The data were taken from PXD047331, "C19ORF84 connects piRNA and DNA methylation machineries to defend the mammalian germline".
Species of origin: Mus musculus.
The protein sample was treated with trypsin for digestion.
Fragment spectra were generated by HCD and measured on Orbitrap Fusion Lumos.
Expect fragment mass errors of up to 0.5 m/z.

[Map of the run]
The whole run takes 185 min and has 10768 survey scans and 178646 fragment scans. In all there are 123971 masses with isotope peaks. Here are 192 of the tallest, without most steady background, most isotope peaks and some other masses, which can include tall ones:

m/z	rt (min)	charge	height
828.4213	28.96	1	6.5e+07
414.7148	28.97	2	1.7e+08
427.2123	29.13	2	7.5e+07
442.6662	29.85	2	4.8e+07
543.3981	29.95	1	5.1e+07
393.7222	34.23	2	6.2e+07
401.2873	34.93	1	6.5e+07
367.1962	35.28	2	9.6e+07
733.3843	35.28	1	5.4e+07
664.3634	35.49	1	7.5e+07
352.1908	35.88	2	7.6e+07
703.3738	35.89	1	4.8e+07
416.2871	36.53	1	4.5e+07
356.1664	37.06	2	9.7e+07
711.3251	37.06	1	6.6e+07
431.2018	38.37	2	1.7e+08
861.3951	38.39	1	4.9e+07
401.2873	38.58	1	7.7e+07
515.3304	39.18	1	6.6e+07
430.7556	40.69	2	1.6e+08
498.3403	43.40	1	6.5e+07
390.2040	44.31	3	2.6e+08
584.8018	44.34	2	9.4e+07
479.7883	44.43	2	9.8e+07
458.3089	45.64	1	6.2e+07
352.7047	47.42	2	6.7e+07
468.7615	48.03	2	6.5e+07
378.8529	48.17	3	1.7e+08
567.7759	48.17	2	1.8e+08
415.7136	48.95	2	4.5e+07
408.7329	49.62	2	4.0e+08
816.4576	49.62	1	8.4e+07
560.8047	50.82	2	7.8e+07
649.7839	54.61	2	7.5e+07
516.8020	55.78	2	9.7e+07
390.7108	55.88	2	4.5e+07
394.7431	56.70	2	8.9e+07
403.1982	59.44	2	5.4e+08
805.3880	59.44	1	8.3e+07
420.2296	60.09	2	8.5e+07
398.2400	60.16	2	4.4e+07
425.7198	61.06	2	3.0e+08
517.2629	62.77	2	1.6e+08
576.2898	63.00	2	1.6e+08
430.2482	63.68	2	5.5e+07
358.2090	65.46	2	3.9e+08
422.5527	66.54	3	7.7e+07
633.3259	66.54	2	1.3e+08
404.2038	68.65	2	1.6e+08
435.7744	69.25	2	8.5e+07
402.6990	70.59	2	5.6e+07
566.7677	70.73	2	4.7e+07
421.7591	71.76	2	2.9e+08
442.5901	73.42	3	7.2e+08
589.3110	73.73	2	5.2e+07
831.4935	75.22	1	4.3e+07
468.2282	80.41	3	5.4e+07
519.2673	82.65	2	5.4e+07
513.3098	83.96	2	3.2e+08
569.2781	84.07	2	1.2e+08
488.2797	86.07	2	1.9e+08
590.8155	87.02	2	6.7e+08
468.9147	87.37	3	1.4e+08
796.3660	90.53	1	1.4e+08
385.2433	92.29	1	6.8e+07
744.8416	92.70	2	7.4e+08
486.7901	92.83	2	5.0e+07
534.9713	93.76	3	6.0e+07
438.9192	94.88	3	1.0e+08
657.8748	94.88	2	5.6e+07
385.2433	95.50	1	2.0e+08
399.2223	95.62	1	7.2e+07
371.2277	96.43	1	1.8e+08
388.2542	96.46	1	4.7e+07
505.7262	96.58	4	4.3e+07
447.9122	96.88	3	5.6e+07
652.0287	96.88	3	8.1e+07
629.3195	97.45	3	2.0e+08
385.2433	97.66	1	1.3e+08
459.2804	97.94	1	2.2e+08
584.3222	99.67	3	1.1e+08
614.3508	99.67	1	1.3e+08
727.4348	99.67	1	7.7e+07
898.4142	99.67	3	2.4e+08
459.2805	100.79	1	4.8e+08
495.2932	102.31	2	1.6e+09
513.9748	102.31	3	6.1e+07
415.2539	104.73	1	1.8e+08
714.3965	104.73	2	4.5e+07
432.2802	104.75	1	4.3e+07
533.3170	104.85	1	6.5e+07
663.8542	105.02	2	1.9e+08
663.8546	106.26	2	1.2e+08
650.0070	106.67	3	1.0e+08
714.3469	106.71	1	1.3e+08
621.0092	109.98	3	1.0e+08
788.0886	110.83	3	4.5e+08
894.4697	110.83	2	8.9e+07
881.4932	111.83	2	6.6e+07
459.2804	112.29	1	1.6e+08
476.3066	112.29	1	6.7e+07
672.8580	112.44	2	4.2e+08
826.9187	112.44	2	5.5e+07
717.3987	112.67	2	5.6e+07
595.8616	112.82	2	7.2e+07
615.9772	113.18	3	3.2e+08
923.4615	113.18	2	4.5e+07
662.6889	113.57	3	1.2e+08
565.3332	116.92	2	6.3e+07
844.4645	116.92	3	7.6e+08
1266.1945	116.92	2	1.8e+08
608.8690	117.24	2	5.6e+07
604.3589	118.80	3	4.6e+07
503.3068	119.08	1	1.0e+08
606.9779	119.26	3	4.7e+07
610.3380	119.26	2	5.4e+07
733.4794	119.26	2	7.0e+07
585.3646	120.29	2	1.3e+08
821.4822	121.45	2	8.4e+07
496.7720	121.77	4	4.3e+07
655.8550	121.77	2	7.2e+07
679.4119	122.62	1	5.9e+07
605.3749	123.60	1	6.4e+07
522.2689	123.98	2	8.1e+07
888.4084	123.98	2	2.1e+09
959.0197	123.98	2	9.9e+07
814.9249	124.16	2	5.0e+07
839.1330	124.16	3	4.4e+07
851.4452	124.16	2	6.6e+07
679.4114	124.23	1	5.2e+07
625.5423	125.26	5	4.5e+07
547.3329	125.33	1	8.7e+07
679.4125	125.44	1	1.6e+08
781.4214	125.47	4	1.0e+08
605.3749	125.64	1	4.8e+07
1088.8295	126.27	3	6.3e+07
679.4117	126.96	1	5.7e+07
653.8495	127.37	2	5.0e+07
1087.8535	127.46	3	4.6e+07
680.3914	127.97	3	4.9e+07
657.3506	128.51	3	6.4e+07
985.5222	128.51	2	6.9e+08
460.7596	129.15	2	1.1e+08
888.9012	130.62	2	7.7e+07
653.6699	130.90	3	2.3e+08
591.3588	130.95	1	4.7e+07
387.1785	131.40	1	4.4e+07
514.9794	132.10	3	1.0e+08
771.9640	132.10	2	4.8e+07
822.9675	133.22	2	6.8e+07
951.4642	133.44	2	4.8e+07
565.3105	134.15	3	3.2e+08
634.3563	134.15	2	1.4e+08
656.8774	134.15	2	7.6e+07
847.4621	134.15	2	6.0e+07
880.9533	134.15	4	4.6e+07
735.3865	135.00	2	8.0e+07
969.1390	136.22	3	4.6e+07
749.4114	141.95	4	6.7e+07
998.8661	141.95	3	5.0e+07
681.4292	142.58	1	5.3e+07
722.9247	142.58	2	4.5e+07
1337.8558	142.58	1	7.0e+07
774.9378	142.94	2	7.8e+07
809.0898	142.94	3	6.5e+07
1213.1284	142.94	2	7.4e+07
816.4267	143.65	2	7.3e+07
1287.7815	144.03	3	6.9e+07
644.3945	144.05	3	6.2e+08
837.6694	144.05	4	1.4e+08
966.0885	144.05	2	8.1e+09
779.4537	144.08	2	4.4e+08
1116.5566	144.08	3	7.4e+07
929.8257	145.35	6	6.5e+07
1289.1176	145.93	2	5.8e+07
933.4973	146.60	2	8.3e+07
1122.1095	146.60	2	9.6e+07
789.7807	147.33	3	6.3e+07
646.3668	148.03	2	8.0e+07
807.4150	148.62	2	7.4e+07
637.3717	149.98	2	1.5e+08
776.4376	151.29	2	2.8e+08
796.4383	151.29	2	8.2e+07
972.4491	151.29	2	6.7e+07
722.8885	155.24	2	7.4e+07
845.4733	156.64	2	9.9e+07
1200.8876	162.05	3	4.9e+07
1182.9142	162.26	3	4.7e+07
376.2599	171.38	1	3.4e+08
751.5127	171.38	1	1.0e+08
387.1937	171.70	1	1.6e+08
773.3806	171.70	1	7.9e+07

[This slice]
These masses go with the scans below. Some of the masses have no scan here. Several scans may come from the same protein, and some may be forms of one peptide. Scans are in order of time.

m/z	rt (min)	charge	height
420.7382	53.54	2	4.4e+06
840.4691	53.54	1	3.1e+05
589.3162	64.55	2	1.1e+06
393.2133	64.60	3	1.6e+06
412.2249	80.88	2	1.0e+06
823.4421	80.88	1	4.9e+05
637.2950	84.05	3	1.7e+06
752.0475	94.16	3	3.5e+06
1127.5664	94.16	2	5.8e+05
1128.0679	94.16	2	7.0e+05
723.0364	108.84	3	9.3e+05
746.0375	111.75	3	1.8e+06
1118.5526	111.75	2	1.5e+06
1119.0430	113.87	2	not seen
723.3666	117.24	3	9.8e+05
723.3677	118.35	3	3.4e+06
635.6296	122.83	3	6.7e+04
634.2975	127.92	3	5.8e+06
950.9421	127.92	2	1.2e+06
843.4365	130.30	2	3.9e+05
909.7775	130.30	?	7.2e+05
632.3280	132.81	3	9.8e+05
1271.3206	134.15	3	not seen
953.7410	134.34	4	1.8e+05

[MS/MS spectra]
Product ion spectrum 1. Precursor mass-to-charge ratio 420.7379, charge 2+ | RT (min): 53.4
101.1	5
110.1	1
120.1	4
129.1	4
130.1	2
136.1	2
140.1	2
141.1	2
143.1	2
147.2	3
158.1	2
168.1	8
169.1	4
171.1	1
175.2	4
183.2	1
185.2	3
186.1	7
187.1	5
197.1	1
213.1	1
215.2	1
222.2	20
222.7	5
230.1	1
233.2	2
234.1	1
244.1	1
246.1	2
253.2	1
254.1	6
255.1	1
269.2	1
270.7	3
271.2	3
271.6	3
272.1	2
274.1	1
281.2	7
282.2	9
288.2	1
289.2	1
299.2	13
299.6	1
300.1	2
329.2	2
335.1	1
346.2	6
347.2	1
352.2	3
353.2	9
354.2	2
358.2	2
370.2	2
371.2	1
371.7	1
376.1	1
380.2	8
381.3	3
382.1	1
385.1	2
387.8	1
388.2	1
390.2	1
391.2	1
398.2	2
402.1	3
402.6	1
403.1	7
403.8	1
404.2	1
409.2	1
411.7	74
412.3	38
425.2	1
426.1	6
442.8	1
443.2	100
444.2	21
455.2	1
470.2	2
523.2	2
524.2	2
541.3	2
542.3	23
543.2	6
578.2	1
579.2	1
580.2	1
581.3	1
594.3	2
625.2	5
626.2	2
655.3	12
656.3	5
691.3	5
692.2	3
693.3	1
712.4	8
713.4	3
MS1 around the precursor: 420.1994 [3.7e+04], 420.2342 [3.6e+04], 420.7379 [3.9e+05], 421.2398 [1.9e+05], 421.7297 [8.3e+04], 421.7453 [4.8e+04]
Matches: {"QGIVPGNR": "high, 99%"}
Protein: Breast cancer anti-estrogen resistance protein 1 (Bcar1, Q61140) (or a close relative)
Fragment annotation:
y1 +R 175.2
y3 +GN 346.2
y4 +P 443.2
y4++ 222.2
y5 +V 542.3
y6 +I 655.3
y7 +G 712.4
b2 +QG 186.1
b3 +I 299.2
b2-H2O 168.1
b3-H2O 281.2
b3-NH3 282.2
b4-H2O 380.2
a1 101.1
p-H2O++ 411.7
y4 13C 444.2
y5 13C 543.2
y6 13C 656.3
y7 13C 713.4

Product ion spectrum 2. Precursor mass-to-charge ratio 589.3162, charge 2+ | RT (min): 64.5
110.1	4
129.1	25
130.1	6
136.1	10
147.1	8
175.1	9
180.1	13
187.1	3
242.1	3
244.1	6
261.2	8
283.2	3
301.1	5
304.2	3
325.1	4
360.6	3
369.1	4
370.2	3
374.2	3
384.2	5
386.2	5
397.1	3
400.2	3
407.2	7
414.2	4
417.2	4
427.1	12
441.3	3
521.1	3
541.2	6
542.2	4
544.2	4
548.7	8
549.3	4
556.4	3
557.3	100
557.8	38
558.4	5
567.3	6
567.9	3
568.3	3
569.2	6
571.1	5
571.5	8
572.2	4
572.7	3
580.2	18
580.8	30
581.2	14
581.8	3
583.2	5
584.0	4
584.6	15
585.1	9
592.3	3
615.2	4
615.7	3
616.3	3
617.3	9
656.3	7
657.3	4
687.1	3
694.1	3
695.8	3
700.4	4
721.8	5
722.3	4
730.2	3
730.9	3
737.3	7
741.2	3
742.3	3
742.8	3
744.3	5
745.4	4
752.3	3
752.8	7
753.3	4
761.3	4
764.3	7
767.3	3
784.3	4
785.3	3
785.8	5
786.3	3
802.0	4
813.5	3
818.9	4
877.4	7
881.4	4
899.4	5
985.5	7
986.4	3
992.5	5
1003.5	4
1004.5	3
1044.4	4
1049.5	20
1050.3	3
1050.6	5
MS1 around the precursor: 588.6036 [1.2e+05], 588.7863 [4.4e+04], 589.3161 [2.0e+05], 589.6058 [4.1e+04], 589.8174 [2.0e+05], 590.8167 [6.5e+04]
Matches: {"KGDIM[Oxidation]TVLER": "high, 99%"}
Protein: Breast cancer anti-estrogen resistance protein 1 (Bcar1, Q61140)
Fragment annotation:
y1 +R 175.1
y2 +E 304.2
y3 +L 417.2
y5 +TV 617.3
y6 +M[Oxidation] 764.3
y7 +I 877.4
y8 +D 992.5
y9 +G 1049.5
b3 +KGD 301.1
b4 +I 414.2
b7 +M[Oxidation]TV 761.3
b9 +LE 1003.5
b4-NH3 397.1
b5-NH3 544.2
b7-NH3 744.3
b9-H2O 985.5
a4 386.2
p-H2O++ 580.2
b9 13C 1004.5

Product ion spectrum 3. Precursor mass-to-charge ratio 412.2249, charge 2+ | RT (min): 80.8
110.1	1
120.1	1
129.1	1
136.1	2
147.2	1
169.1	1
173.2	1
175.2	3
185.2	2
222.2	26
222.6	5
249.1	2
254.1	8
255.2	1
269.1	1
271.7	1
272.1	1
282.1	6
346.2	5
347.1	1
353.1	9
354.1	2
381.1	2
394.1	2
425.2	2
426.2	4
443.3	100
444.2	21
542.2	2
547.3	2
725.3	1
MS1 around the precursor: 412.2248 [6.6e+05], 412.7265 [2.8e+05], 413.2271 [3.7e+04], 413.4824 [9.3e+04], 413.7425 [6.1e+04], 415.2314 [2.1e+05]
Compared with scan 1, this peptide measures about 17.03 Da lighter. Recurring here: that scan's y1, y3, y4, y4++ and y5. Shifted by that mass: that scan's b3 to 282.1.
Matches: {"[Gln->pyro-Glu]-QGIVPGNR": "high, 99%"}
Protein: Breast cancer anti-estrogen resistance protein 1 (Bcar1, Q61140) (or a close relative)
Fragment annotation:
y1 +R 175.2
y3 +GN 346.2
y4 +P 443.3
y4++ 222.2
y5 +V 542.2
b3 +[Gln->pyro-Glu]-QGI 282.1
b4 +V 381.1
y4-NH3 426.2
a3 254.1
a4 353.1
y4 13C 444.2

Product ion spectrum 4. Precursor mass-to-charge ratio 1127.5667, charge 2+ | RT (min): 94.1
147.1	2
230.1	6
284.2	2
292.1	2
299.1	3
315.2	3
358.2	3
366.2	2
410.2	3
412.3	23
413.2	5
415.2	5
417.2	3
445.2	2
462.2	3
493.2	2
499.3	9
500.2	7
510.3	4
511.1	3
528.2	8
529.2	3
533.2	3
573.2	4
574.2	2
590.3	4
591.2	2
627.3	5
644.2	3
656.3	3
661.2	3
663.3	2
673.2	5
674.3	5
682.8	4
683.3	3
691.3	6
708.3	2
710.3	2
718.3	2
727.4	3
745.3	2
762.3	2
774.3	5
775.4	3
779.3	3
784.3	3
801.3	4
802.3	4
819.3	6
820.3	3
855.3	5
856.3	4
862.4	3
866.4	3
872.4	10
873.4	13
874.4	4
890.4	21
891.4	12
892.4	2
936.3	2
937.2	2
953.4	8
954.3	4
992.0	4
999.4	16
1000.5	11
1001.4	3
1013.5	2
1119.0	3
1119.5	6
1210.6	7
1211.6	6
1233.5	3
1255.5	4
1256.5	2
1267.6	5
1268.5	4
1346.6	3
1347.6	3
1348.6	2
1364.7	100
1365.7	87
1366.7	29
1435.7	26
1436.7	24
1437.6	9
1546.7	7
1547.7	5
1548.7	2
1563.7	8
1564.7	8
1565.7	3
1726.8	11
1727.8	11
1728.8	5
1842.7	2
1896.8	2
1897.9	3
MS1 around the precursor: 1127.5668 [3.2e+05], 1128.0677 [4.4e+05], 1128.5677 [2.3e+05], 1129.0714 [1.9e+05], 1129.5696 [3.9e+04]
Matches: {"TQQGLYQAPGPNPQFQSPPAK": "high, 99%"}
Protein: Breast cancer anti-estrogen resistance protein 1 (Bcar1, Q61140)
Fragment annotation:
y1 +K 147.1
y3 +PA 315.2
y4 +P 412.3
y5 +S 499.3
y6 +Q 627.3
y7 +F 774.3
y9 +PQ 999.4
y11 +PN 1210.6
y12 +G 1267.6
y13 +P 1364.7
y13++ 682.8
y14 +A 1435.7
y14++ 718.3
y15 +Q 1563.7
y16 +Y 1726.8
y18 +GL 1896.8
b2 +TQ 230.1
b3 +Q 358.2
b4 +G 415.2
b5 +L 528.2
b6 +Y 691.3
b7 +Q 819.3
b8 +A 890.4
b12 1255.5
y13-H2O 1346.6
y13-NH3 1347.6
y15-NH3 1546.7
b5-H2O 510.3
b6-H2O 673.2
b7-H2O 801.3
b7-NH3 802.3
b8-H2O 872.4
b8-NH3 873.4
a6 663.3
a8 862.4
y4 13C 413.2
b5 13C 529.2
y7 13C 775.4
b7 13C 820.3
b8-NH3 13C 874.4
b8 13C 891.4
y9 13C 1000.5
y11 13C 1211.6
b12 13C 1256.5
y12 13C 1268.5
y13-NH3 13C 1348.6
y13 13C 1365.7
y14 13C 1436.7
y15-NH3 13C 1547.7
y15 13C 1564.7
y16 13C 1727.8
y18 13C 1897.9

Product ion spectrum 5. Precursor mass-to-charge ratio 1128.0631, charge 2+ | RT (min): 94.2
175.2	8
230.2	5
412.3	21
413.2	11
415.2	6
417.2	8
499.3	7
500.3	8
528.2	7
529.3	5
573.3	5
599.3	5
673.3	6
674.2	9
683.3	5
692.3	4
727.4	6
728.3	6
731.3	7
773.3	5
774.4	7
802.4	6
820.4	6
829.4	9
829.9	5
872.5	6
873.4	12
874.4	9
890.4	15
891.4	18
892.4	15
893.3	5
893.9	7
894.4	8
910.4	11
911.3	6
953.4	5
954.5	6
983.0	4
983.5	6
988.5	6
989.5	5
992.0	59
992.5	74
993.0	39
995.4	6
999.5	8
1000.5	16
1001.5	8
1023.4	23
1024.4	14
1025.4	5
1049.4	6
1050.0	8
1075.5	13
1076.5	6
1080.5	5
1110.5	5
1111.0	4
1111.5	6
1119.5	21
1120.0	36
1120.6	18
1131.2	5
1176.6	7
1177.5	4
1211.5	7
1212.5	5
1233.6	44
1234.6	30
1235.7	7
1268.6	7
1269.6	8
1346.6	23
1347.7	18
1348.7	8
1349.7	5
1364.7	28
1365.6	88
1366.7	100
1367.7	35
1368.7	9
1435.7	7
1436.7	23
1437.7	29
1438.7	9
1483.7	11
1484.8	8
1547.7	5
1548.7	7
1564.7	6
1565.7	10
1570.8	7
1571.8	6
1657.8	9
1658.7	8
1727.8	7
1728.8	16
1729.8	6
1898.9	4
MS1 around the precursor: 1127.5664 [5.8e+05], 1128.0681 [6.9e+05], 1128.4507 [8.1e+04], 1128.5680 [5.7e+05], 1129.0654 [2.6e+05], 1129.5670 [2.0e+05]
Matches: {"TQQGLYQAPGPNPQ[Deamidated]FQSPPAK": "low, 40%", "TQQGLYQAPGPN[Deamidated]PQFQSPPAK": "low, 40%", "TQQGLYQAPGPNPQFQ[Deamidated]SPPAK": "very low, 10%"}
These differ only in where the modification sits.
Protein: Breast cancer anti-estrogen resistance protein 1 (Bcar1, Q61140)
Fragment annotation (first sequence):
y4 412.3
y5 +S 499.3
y7 +FQ 774.4
y9 +PQ[Deamidated] 1000.5
y11 +PN 1211.5
y12 +G 1268.6
y13 +P 1365.6
y13++ 683.3
y14 +A 1436.7
y15 +Q 1564.7
y16 +Y 1727.8
b2 +TQ 230.2
b4 +QG 415.2
b5 +L 528.2
b8 +YQA 890.4
y9-NH3 983.5
y15-NH3 1547.7
b6-H2O 673.3
b6-NH3 674.2
b7-NH3 802.4
b8-H2O 872.5
b8-NH3 873.4
a5 500.3
a16 1728.8
p-NH3++ 1120.0
y9 13C 1001.5
y11 13C 1212.5

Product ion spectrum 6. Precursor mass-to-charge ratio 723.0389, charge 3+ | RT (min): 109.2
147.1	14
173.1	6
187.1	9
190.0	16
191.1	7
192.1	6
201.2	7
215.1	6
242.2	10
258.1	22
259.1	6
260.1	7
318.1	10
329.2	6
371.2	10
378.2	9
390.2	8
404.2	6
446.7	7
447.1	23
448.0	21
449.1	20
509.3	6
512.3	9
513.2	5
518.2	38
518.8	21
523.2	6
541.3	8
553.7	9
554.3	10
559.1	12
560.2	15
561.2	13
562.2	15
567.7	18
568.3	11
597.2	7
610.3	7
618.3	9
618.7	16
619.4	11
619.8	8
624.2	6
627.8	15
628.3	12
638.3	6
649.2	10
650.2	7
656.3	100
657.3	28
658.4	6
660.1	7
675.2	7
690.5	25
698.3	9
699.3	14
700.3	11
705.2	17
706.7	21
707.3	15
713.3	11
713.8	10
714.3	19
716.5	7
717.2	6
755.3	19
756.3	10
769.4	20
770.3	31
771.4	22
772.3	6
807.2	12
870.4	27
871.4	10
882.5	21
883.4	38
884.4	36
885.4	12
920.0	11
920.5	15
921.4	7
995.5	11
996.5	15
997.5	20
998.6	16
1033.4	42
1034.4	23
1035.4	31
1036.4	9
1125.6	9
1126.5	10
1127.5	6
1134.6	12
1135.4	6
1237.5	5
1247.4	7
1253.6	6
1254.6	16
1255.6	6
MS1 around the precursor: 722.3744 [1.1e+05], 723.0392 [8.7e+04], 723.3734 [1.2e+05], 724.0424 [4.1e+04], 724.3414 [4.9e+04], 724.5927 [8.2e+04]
Matches: {"GPNGRDPLLDVYDVPPSVEK": "high, 99%"}
Protein: Breast cancer anti-estrogen resistance protein 1 (Bcar1, Q61140)
Fragment annotation:
y1 +K 147.1
y5 559.1
y6 +P 656.3
y7 +V 755.3
y7++ 378.2
y8 +D 870.4
y9 +Y 1033.4
y11 +DV 1247.4
y11++ 624.2
b6 597.2
b8++ +PL 404.2
b9 +L 920.5
b10 +D 1035.4
b10++ 518.2
b11 +V 1134.6
b11++ 567.7
b12++ +Y 649.2
b13++ +D 706.7
y2-H2O 258.1
y5-H2O 541.3
y6-H2O 638.3
b10-H2O++ 509.3
y6 13C 657.3
y8 13C 871.4
y9 13C 1034.4
b10 13C 1036.4
b11 13C 1135.4

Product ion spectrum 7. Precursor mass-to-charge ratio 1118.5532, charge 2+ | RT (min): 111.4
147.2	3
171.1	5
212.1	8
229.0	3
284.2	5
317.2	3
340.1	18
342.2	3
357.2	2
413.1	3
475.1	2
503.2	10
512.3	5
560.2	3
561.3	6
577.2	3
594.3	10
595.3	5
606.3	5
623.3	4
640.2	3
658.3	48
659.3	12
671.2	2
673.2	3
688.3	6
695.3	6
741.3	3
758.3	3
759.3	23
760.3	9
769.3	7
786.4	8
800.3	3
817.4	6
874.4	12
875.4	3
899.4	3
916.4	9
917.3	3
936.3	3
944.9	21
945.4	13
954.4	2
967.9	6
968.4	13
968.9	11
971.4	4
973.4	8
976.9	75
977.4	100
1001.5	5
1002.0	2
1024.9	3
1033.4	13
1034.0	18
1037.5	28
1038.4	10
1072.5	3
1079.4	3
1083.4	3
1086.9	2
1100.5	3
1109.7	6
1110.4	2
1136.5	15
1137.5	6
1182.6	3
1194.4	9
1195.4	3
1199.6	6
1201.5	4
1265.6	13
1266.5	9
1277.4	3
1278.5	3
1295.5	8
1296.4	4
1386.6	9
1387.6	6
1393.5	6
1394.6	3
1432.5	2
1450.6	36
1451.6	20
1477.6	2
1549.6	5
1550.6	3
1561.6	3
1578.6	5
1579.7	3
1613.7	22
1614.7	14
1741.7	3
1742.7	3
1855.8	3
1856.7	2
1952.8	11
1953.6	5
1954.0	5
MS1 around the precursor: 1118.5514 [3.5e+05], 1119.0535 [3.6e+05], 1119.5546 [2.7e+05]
Matches: {"GLLPNQYGQEVYDTPPM[Oxidation]AVK": "high, 99%"}
Protein: Breast cancer anti-estrogen resistance protein 1 (Bcar1, Q61140)
Fragment annotation:
y1 +K 147.2
y3 +AV 317.2
y5 +PM[Oxidation] 561.3
y6 +P 658.3
y7 +T 759.3
y8 +D 874.4
y9 +Y 1037.5
y10 +V 1136.5
y11 +E 1265.6
y13 +GQ 1450.6
y14 +Y 1613.7
y15 +Q 1741.7
y16 +N 1855.8
y17 +P 1952.8
y17++ 977.4
y18++ +L 1033.4
b2 +GL 171.1
b3 +L 284.2
b6 +PNQ 623.3
b7 +Y 786.4
b9 +GQ 971.4
b10 +E 1100.5
b11 +V 1199.6
b13 +YD 1477.6
b14 +T 1578.6
y2-NH3 229.0
y7-H2O 741.3
y13-H2O 1432.5
b6-NH3 606.3
b7-NH3 769.3
b9-NH3 954.4
b10-NH3 1083.4
b11-NH3 1182.6
b14-NH3 1561.6
a7 758.3
a10 1072.5
y17-H2O++ or y17-NH3++ 968.4
y6 13C 659.3
y7 13C 760.3
y8 13C 875.4
y9 13C 1038.4
y10 13C 1137.5
y11 13C 1266.5
y13 13C 1451.6
b14 13C 1579.7
y14 13C 1614.7
y15 13C 1742.7
y16 13C 1856.7
y17 13C 1953.6

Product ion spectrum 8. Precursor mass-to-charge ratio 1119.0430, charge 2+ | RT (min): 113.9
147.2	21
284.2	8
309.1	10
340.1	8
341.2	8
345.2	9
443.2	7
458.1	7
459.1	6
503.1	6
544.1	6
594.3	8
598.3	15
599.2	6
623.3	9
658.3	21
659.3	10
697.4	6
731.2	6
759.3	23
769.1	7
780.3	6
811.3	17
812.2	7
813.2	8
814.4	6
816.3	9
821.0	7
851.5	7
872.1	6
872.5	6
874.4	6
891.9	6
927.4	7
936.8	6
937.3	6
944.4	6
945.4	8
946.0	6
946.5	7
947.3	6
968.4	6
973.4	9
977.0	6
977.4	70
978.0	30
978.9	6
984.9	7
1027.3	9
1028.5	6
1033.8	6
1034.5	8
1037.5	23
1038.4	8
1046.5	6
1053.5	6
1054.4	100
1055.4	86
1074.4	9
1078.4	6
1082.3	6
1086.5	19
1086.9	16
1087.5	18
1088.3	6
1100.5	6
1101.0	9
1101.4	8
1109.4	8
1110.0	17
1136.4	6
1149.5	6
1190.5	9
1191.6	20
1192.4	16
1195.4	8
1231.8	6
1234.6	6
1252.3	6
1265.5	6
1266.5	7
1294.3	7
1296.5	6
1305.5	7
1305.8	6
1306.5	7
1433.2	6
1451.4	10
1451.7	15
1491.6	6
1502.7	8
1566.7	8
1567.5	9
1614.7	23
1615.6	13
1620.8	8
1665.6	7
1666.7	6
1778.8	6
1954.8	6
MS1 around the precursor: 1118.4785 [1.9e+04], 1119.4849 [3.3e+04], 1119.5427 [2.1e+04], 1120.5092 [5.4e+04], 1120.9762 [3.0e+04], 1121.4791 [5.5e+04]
Compared with scan 7, the neutral mass is about 0.98 Da heavier. Recurring here: scan 7's y1, y6, y7, y8, y9, y10, y11 and y17++.
Matches: {"GLLPNQYGQ[Deamidated]EVYDTPPM[Oxidation]AVK": "fairly high, 90%"}
Protein: Breast cancer anti-estrogen resistance protein 1 (Bcar1, Q61140)
Fragment annotation:
y1 +K 147.2
y6 658.3
y7 +T 759.3
y8 +D 874.4
y9 +Y 1037.5
y10 +V 1136.4
y11 +E 1265.5
y13 +GQ[Deamidated] 1451.7
y14 +Y 1614.7
y15++ +Q 872.1
y17++ +PN 977.4
y18++ +L 1034.5
b3 +GLL 284.2
b6 +PNQ 623.3
b10 1101.4
y5-NH3 544.1
b7-NH3 769.1
a9 944.4
p-H2O++ 1110.0
y6 13C 659.3
y9 13C 1038.4
y14 13C 1615.6

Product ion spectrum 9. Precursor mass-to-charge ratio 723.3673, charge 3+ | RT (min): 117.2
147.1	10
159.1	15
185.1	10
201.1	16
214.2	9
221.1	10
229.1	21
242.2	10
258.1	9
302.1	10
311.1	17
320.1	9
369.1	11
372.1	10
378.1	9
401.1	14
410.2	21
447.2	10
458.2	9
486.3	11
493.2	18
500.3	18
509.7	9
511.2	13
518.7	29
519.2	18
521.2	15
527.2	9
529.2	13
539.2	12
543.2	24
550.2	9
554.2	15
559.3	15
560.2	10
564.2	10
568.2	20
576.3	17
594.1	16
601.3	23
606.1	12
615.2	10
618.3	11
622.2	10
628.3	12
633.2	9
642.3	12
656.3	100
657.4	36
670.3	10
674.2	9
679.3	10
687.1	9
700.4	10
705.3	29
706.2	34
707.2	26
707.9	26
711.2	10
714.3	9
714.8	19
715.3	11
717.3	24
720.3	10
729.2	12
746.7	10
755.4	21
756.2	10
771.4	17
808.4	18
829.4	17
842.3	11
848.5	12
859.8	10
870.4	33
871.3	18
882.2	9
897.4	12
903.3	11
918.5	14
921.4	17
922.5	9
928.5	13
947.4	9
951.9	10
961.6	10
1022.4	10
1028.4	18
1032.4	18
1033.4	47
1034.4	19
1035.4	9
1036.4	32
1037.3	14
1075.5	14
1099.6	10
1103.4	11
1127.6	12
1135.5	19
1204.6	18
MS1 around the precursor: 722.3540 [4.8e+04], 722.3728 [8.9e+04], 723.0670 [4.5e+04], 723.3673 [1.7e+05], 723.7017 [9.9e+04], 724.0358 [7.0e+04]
Compared with scan 6, this peptide measures about 0.99 Da heavier. Shared peaks include scan 6's b11++, y1, y6, y7, y8 and y9.
Matches: {"GPN[Deamidated]GRDPLLDVYDVPPSVEK": "fairly high, 85%"}
Protein: Breast cancer anti-estrogen resistance protein 1 (Bcar1, Q61140)
Fragment annotation:
y1 +K 147.1
y6 656.3
y7 +V 755.4
y8 +D 870.4
y9 +Y 1033.4
b5++ 242.2
b8 +DPL 808.4
b10 +LD 1036.4
b10++ 518.7
b11 +V 1135.5
b11++ 568.2
b17++ 897.4
y2-H2O 258.1
y5 or b11-H2O++ 559.3
b9 or y16++ 921.4
y6 13C 657.4
y7 13C 756.2
y8 13C 871.3
y9 13C 1034.4
b10 13C 1037.3

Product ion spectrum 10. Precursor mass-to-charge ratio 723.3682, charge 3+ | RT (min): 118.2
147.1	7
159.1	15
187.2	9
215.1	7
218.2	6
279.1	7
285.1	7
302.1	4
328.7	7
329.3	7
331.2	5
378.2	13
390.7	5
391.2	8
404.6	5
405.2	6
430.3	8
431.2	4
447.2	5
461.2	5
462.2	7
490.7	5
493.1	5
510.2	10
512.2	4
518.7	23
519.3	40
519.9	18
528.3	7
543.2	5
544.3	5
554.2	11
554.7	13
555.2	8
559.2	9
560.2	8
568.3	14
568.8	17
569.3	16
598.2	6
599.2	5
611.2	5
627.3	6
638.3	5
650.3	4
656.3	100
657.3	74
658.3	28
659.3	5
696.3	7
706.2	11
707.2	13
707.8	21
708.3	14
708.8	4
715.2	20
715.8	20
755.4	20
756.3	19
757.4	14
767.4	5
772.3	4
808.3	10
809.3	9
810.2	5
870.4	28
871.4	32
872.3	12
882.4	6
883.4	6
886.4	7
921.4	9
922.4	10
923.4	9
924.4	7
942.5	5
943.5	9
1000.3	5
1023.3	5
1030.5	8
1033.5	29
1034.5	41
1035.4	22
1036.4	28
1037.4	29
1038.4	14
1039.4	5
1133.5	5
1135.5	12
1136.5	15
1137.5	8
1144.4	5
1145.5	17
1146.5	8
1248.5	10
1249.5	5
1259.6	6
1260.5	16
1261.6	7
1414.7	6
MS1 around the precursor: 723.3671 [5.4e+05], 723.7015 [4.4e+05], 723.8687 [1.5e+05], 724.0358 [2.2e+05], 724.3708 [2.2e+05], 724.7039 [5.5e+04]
Same precursor as scan 9. Shared peaks include that scan's b10, b10++, b11, y1, y6, y7, y8 and y9.
Matches: {"GPN[Deamidated]GRDPLLDVYDVPPSVEK": "fairly high, 90%"}
Protein: Breast cancer anti-estrogen resistance protein 1 (Bcar1, Q61140)
Fragment annotation:
y1 +K 147.1
y4 +SVE 462.2
y5 +P 559.2
y6 +P 656.3
y6++ 328.7
y7 +V 755.4
y7++ 378.2
y8 +D 870.4
y9 +Y 1033.5
b6 598.2
b8 +PL 808.3
b8++ 404.6
b9++ +L 461.2
b10 +D 1036.4
b10++ 518.7
b11 +V 1135.5
b11++ 568.8
b13++ +YD 707.8
y6-H2O 638.3
b10-NH3++ or b10-H2O++ 510.2
b9 or y16++ 921.4

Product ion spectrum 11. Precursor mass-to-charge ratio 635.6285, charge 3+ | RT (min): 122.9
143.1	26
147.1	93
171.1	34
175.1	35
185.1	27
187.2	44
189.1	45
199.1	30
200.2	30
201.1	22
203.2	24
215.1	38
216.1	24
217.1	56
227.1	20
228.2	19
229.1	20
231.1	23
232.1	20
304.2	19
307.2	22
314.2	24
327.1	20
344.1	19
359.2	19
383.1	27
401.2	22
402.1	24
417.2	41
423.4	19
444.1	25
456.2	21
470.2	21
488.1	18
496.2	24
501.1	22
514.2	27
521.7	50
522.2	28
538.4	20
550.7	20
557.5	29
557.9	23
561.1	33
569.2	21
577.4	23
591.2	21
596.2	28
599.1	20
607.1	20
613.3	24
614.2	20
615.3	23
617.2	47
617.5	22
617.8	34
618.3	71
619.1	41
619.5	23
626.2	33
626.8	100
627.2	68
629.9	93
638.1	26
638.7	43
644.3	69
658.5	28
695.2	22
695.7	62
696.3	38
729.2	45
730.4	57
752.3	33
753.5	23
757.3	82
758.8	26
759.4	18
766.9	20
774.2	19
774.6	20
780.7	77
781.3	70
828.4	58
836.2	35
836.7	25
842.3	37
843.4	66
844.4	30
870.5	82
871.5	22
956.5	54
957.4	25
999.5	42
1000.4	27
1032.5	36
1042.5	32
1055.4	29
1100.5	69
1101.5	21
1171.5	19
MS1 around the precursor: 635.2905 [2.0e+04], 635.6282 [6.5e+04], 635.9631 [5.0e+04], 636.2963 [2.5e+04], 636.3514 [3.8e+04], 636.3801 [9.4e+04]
Matches: {"DTQGLDGWW[Trp->Kynurenin]LC[Carbamidomethyl]SLHGR": "fairly high, 85%", "DTQGLDGW[Trp->Kynurenin]WLC[Carbamidomethyl]SLHGR": "very low, 5%"}
These differ only in where the modification sits.
Protein: Breast cancer anti-estrogen resistance protein 1 (Bcar1, Q61140)
Fragment annotation (first sequence):
y1 +R 175.1
y3++ +HG 185.1
y5 +SL 569.2
y6 +C[Carbamidomethyl] 729.2
y7 +L 842.3
y8 +W[Trp->Kynurenin] 1032.5
y10++ +GW 638.7
y11++ +D 695.7
y12++ +L 752.3
y13++ +G 780.7
b2 +DT 217.1
b4 +QG 402.1
b3-H2O 327.1
a2 189.1

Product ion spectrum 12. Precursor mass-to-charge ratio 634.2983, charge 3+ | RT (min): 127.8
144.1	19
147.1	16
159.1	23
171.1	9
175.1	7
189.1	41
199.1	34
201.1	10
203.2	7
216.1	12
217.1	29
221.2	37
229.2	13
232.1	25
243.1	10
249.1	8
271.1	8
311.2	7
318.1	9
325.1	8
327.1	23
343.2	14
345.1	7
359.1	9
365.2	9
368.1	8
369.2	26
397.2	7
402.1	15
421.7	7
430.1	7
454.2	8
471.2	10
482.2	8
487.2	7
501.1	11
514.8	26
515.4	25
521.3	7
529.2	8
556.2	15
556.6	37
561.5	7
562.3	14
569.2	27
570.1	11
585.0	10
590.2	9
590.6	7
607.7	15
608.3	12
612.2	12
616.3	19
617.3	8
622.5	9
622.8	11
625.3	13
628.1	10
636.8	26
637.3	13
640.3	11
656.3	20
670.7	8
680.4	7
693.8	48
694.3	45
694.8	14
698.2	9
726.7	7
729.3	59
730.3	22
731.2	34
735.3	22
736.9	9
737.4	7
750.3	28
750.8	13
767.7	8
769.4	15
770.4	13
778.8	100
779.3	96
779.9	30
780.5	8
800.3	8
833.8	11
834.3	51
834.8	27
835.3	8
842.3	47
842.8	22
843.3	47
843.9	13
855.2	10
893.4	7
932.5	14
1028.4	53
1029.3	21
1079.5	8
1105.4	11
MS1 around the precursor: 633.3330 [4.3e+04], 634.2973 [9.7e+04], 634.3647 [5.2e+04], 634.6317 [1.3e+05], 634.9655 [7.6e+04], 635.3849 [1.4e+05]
Relative to scan 11, the neutral mass is about 3.99 Da lighter. The peaks in common include scan 11's b2, b4, y1, y5, y6 and y7. Moved by the same mass, divided by the ion's charge: that scan's y8 to 1028.4, y11++ to 693.8, y12++ to 750.3, y13++ to 778.8.
Matches: {"DTQGLDGWWLC[Carbamidomethyl]SLHGR": "high, 99%"}
Protein: Breast cancer anti-estrogen resistance protein 1 (Bcar1, Q61140)
Fragment annotation:
y1 +R 175.1
y2 +G 232.1
y3 +H 369.2
y4 +L 482.2
y5 +S 569.2
y6 +C[Carbamidomethyl] 729.3
y7 +L 842.3
y7++ 421.7
y8 +W 1028.4
y8++ 514.8
y9++ +W 607.7
y11++ +DG 693.8
y12++ +L 750.3
y13++ +G 778.8
y14++ +Q 843.3
y15++ +T 893.4
b2 +DT 217.1
b3 +Q 345.1
b4 +G 402.1
b3-H2O 327.1
b6-H2O 612.2
b9-H2O++ 521.3
a2 189.1
a5 487.2
imm(W) 159.1
y5 13C 570.1
y6 13C 730.3
y8 13C 1029.3

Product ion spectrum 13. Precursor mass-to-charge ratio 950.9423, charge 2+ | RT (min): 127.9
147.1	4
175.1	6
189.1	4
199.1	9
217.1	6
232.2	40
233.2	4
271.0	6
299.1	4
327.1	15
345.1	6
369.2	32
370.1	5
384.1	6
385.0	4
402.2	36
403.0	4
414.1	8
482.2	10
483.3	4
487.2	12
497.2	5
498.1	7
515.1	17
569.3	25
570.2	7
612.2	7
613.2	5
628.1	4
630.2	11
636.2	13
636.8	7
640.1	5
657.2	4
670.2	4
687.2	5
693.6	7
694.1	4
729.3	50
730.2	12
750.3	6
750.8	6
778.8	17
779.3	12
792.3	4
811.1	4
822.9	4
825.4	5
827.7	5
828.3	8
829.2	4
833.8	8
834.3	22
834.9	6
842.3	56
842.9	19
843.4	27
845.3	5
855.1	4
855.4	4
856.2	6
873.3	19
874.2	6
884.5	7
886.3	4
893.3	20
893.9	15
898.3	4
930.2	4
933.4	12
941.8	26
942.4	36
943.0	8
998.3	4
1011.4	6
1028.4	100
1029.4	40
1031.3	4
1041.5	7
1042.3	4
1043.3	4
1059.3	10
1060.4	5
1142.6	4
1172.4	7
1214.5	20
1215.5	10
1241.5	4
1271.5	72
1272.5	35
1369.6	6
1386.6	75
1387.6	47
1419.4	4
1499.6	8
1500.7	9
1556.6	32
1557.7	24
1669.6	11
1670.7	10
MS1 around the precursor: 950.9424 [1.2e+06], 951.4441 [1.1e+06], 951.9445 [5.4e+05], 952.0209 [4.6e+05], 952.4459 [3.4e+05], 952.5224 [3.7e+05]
The same neutral mass as scan 12, in a different charge state and at about the same time. Shared peaks include that scan's y5, y6, y7, y8, y12++, y13++, y14++ and y15++.
Matches: {"DTQGLDGWWLC[Carbamidomethyl]SLHGR": "high, 99%"}
Protein: Breast cancer anti-estrogen resistance protein 1 (Bcar1, Q61140)
Fragment annotation:
y1 +R 175.1
y2 +G 232.2
y3 +H 369.2
y4 +L 482.2
y5 +S 569.3
y6 +C[Carbamidomethyl] 729.3
y7 +L 842.3
y8 +W 1028.4
y9 +W 1214.5
y10 +G 1271.5
y10++ 636.2
y11 +D 1386.6
y12 +L 1499.6
y12++ 750.3
y13 +G 1556.6
y13++ 778.8
y14++ +Q 842.9
y15++ +T 893.3
b2 +DT 217.1
b3 +Q 345.1
b4 +G 402.2
b5 +L 515.1
b6 +D 630.2
b7 +G 687.2
b8 +W 873.3
b9 +W 1059.3
b10 +L 1172.4
b12 +C[Carbamidomethyl]S 1419.4
b14 +LH 1669.6
y7-NH3 825.4
y8-NH3 1011.4
y11-NH3 1369.6
b2-H2O 199.1
b3-H2O 327.1
b4-H2O 384.1
b5-H2O 497.2
b5-NH3 498.1
b6-H2O 612.2
b7-NH3 670.2
b8-NH3 856.2
b9-H2O 1041.5
a2 189.1
a5 487.2
a8 845.3
p-H2O++ 941.8
y3 13C 370.1
b4 13C 403.0
y4 13C 483.3
y5 13C 570.2
y6 13C 730.2
b8 13C 874.2
y8 13C 1029.4
b9 13C 1060.4
y9 13C 1215.5
y10 13C 1272.5
y11 13C 1387.6
y12 13C 1500.7
y13 13C 1557.7
b14 13C 1670.7

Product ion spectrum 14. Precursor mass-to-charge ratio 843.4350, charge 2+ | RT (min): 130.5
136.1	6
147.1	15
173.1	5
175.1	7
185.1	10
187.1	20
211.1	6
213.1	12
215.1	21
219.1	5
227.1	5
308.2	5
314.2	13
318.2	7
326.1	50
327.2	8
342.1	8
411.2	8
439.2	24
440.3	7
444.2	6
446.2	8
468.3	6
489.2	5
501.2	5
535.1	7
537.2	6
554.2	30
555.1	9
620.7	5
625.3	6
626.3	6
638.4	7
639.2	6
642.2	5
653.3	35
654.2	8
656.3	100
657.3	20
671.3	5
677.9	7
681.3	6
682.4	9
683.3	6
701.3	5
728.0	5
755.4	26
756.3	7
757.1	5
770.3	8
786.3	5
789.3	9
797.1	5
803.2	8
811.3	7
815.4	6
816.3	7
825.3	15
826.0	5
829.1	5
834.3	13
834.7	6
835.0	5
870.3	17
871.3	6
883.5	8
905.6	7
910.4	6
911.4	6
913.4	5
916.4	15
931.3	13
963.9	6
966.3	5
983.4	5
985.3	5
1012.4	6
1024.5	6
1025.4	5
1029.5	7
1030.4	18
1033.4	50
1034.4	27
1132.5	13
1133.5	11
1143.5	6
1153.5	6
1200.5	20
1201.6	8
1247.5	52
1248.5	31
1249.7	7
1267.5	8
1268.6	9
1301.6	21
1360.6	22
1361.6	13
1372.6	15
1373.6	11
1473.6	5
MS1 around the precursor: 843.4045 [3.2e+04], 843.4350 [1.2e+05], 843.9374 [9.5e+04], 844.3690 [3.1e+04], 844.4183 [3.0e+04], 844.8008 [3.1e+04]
Relative to scan 6, the neutral mass is about 481.24 Da lighter. Shared peaks include scan 6's y1, y6, y7, y8, y9 and y11. Moved by the same mass: that scan's b9 to 439.2 (b4 here), b10 to 554.2 (b5 here), b11 to 653.3 (b6 here).
Matches: {"DPLLDVYDVPPSVEK": "high, 99%"}
Protein: Breast cancer anti-estrogen resistance protein 1 (Bcar1, Q61140)
Fragment annotation:
y1 +K 147.1
y6 656.3
y7 +V 755.4
y8 +D 870.3
y9 +Y 1033.4
y10 +V 1132.5
y11 +D 1247.5
y12 +L 1360.6
b2 +DP 213.1
b3 +L 326.1
b4 +L 439.2
b5 +D 554.2
b6 +V 653.3
b7 +Y 816.3
b8 +D 931.3
b9 +V 1030.4
y4-H2O 444.2
y6-H2O 638.4
b3-H2O 308.2
b8-H2O 913.4
b9-H2O 1012.4
a2 185.1
a4 411.2
a6 625.3
p-H2O++ 834.3
imm(Y) 136.1
b4 13C 440.3
b5 13C 555.1
b6 13C 654.2
y6 13C 657.3
y7 13C 756.3
y8 13C 871.3
y9 13C 1034.4
y10 13C 1133.5
y11 13C 1248.5
y12 13C 1361.6

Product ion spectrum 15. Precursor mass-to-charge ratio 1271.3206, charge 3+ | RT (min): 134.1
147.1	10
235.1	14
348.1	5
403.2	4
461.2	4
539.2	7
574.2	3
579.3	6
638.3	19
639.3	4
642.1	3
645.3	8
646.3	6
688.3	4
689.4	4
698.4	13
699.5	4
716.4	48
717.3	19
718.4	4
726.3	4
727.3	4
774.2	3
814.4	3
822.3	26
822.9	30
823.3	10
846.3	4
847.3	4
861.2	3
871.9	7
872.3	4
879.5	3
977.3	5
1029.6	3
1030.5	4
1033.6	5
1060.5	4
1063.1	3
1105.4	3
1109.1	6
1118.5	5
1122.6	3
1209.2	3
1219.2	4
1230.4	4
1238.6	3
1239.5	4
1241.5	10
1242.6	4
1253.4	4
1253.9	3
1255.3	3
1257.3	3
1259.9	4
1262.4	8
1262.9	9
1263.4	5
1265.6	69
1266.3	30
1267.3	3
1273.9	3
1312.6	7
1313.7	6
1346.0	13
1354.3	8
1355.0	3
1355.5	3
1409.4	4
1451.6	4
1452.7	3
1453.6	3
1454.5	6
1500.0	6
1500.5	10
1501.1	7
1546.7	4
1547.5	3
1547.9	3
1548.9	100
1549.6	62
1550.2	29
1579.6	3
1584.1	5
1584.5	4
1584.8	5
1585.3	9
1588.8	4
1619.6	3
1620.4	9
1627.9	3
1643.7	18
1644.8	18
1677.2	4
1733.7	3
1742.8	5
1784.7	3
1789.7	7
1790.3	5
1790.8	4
Matches: {"HPLILAAPPHDSPAAEDVYDVPPPAPDLYDVPPGLR": "fairly high, 90%"}
Protein: a variant or close relative of Breast cancer anti-estrogen resistance protein 1 (Bcar1, Q61140)
Fragment annotation:
y5 539.2
y6 +V 638.3
y11 1241.5
y12 +A 1312.6
y27++ 1451.6
y28++ +P 1500.5
y29++ +P 1548.9
y30++ +A 1584.1
b2 +HP 235.1
b3 +L 348.1
b4 +I 461.2
b5 +L 574.2
b6 +A 645.3
b7 +A 716.4
b7-H2O 698.4
a7 688.3
p-H2O+++ 1265.6
y6 13C 639.3
b7-H2O 13C 699.5
b7 13C 717.3
y11 13C 1242.6
y12 13C 1313.7

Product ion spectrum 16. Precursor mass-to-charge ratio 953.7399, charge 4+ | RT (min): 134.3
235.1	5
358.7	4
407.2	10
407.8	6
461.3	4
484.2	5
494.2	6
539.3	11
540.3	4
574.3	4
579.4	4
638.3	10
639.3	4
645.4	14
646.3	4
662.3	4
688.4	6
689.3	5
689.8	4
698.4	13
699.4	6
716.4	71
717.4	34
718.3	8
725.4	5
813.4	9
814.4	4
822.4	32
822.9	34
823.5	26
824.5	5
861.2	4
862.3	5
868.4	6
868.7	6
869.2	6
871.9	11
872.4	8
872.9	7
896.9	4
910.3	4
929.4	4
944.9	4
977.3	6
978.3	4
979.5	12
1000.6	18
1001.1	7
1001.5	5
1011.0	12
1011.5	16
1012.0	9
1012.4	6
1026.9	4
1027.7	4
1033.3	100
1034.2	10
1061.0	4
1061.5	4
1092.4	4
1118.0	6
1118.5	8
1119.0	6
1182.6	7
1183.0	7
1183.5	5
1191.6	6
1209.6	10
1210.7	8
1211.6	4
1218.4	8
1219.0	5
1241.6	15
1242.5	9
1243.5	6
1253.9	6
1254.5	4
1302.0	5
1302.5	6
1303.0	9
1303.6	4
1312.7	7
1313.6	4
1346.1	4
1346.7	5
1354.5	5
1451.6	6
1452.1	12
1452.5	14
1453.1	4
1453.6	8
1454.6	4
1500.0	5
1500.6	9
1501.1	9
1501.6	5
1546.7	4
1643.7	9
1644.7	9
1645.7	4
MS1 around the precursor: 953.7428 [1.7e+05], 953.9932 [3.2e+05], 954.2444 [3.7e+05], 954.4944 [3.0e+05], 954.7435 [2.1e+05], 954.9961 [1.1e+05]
Same neutral mass as scan 15, in a different charge state and at about the same time. Recurring here: that scan's b6, b7, y5, y6, y11, y12, y27++ and y28++.
Matches: {"HPLILAAPPHDSPAAEDVYDVPPPAPDLYDVPPGLR": "fairly high, 90%"}
Protein: a variant or close relative of Breast cancer anti-estrogen resistance protein 1 (Bcar1, Q61140)
Fragment annotation:
y5 539.3
y6 +V 638.3
y11 1241.6
y12 +A 1312.7
y27++ 1452.1
y28++ +P 1500.6
y28+++ 1000.6
y29+++ +P 1033.3
b2 +HP 235.1
b4 +LI 461.3
b5 +L 574.3
b6 +A 645.4
b7 +A 716.4
b7++ 358.7
b8 +P 813.4
b8++ 407.2
b13 1346.7
y9-H2O 1011.5
b7-H2O 698.4
a7 688.4
y5 13C 540.3
y6 13C 639.3
b6 13C 646.3
b7-H2O 13C 699.4
b7 13C 717.4
b8 13C 814.4
y11 13C 1242.5
y12 13C 1313.6

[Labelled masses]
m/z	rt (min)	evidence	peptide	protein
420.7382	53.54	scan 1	QGIVPGNR	Bcar1 (or a close relative)
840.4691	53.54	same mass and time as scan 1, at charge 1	QGIVPGNR	Bcar1 (or a close relative)
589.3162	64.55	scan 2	KGDIM[Oxidation]TVLER	Bcar1
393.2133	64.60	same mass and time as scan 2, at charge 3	KGDIM[Oxidation]TVLER	Bcar1
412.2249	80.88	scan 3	[Gln->pyro-Glu]-QGIVPGNR	Bcar1 (or a close relative)
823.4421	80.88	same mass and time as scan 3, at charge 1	[Gln->pyro-Glu]-QGIVPGNR	Bcar1 (or a close relative)
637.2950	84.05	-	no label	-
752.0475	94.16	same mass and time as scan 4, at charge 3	TQQGLYQAPGPNPQFQSPPAK	Bcar1
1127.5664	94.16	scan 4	TQQGLYQAPGPNPQFQSPPAK	Bcar1
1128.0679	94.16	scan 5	TQQGLYQAPGPNPQ[Deamidated]FQSPPAK (site uncertain)	Bcar1
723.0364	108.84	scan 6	GPNGRDPLLDVYDVPPSVEK	Bcar1
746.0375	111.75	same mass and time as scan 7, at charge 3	GLLPNQYGQEVYDTPPM[Oxidation]AVK	Bcar1
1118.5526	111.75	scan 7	GLLPNQYGQEVYDTPPM[Oxidation]AVK	Bcar1
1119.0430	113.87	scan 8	GLLPNQYGQ[Deamidated]EVYDTPPM[Oxidation]AVK	Bcar1
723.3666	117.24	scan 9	GPN[Deamidated]GRDPLLDVYDVPPSVEK	Bcar1
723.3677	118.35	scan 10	GPN[Deamidated]GRDPLLDVYDVPPSVEK	Bcar1
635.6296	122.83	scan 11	DTQGLDGWW[Trp->Kynurenin]LC[Carbamidomethyl]SLHGR (site uncertain)	Bcar1
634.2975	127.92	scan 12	DTQGLDGWWLC[Carbamidomethyl]SLHGR	Bcar1
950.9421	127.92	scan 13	DTQGLDGWWLC[Carbamidomethyl]SLHGR	Bcar1
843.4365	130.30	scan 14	DPLLDVYDVPPSVEK	Bcar1
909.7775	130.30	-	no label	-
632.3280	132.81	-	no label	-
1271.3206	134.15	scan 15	HPLILAAPPHDSPAAEDVYDVPPPAPDLYDVPPGLR	a variant or close relative of Bcar1
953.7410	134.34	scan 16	HPLILAAPPHDSPAAEDVYDVPPPAPDLYDVPPGLR	a variant or close relative of Bcar1

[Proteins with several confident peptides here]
- Scans 1, 2, 3, 4, 5, 6, 7, 8, 9, 10, 11, 12, 13, 14, 15 and 16: 8 peptides of Breast cancer anti-estrogen resistance protein 1 (Bcar1, Q61140) or of its close relatives.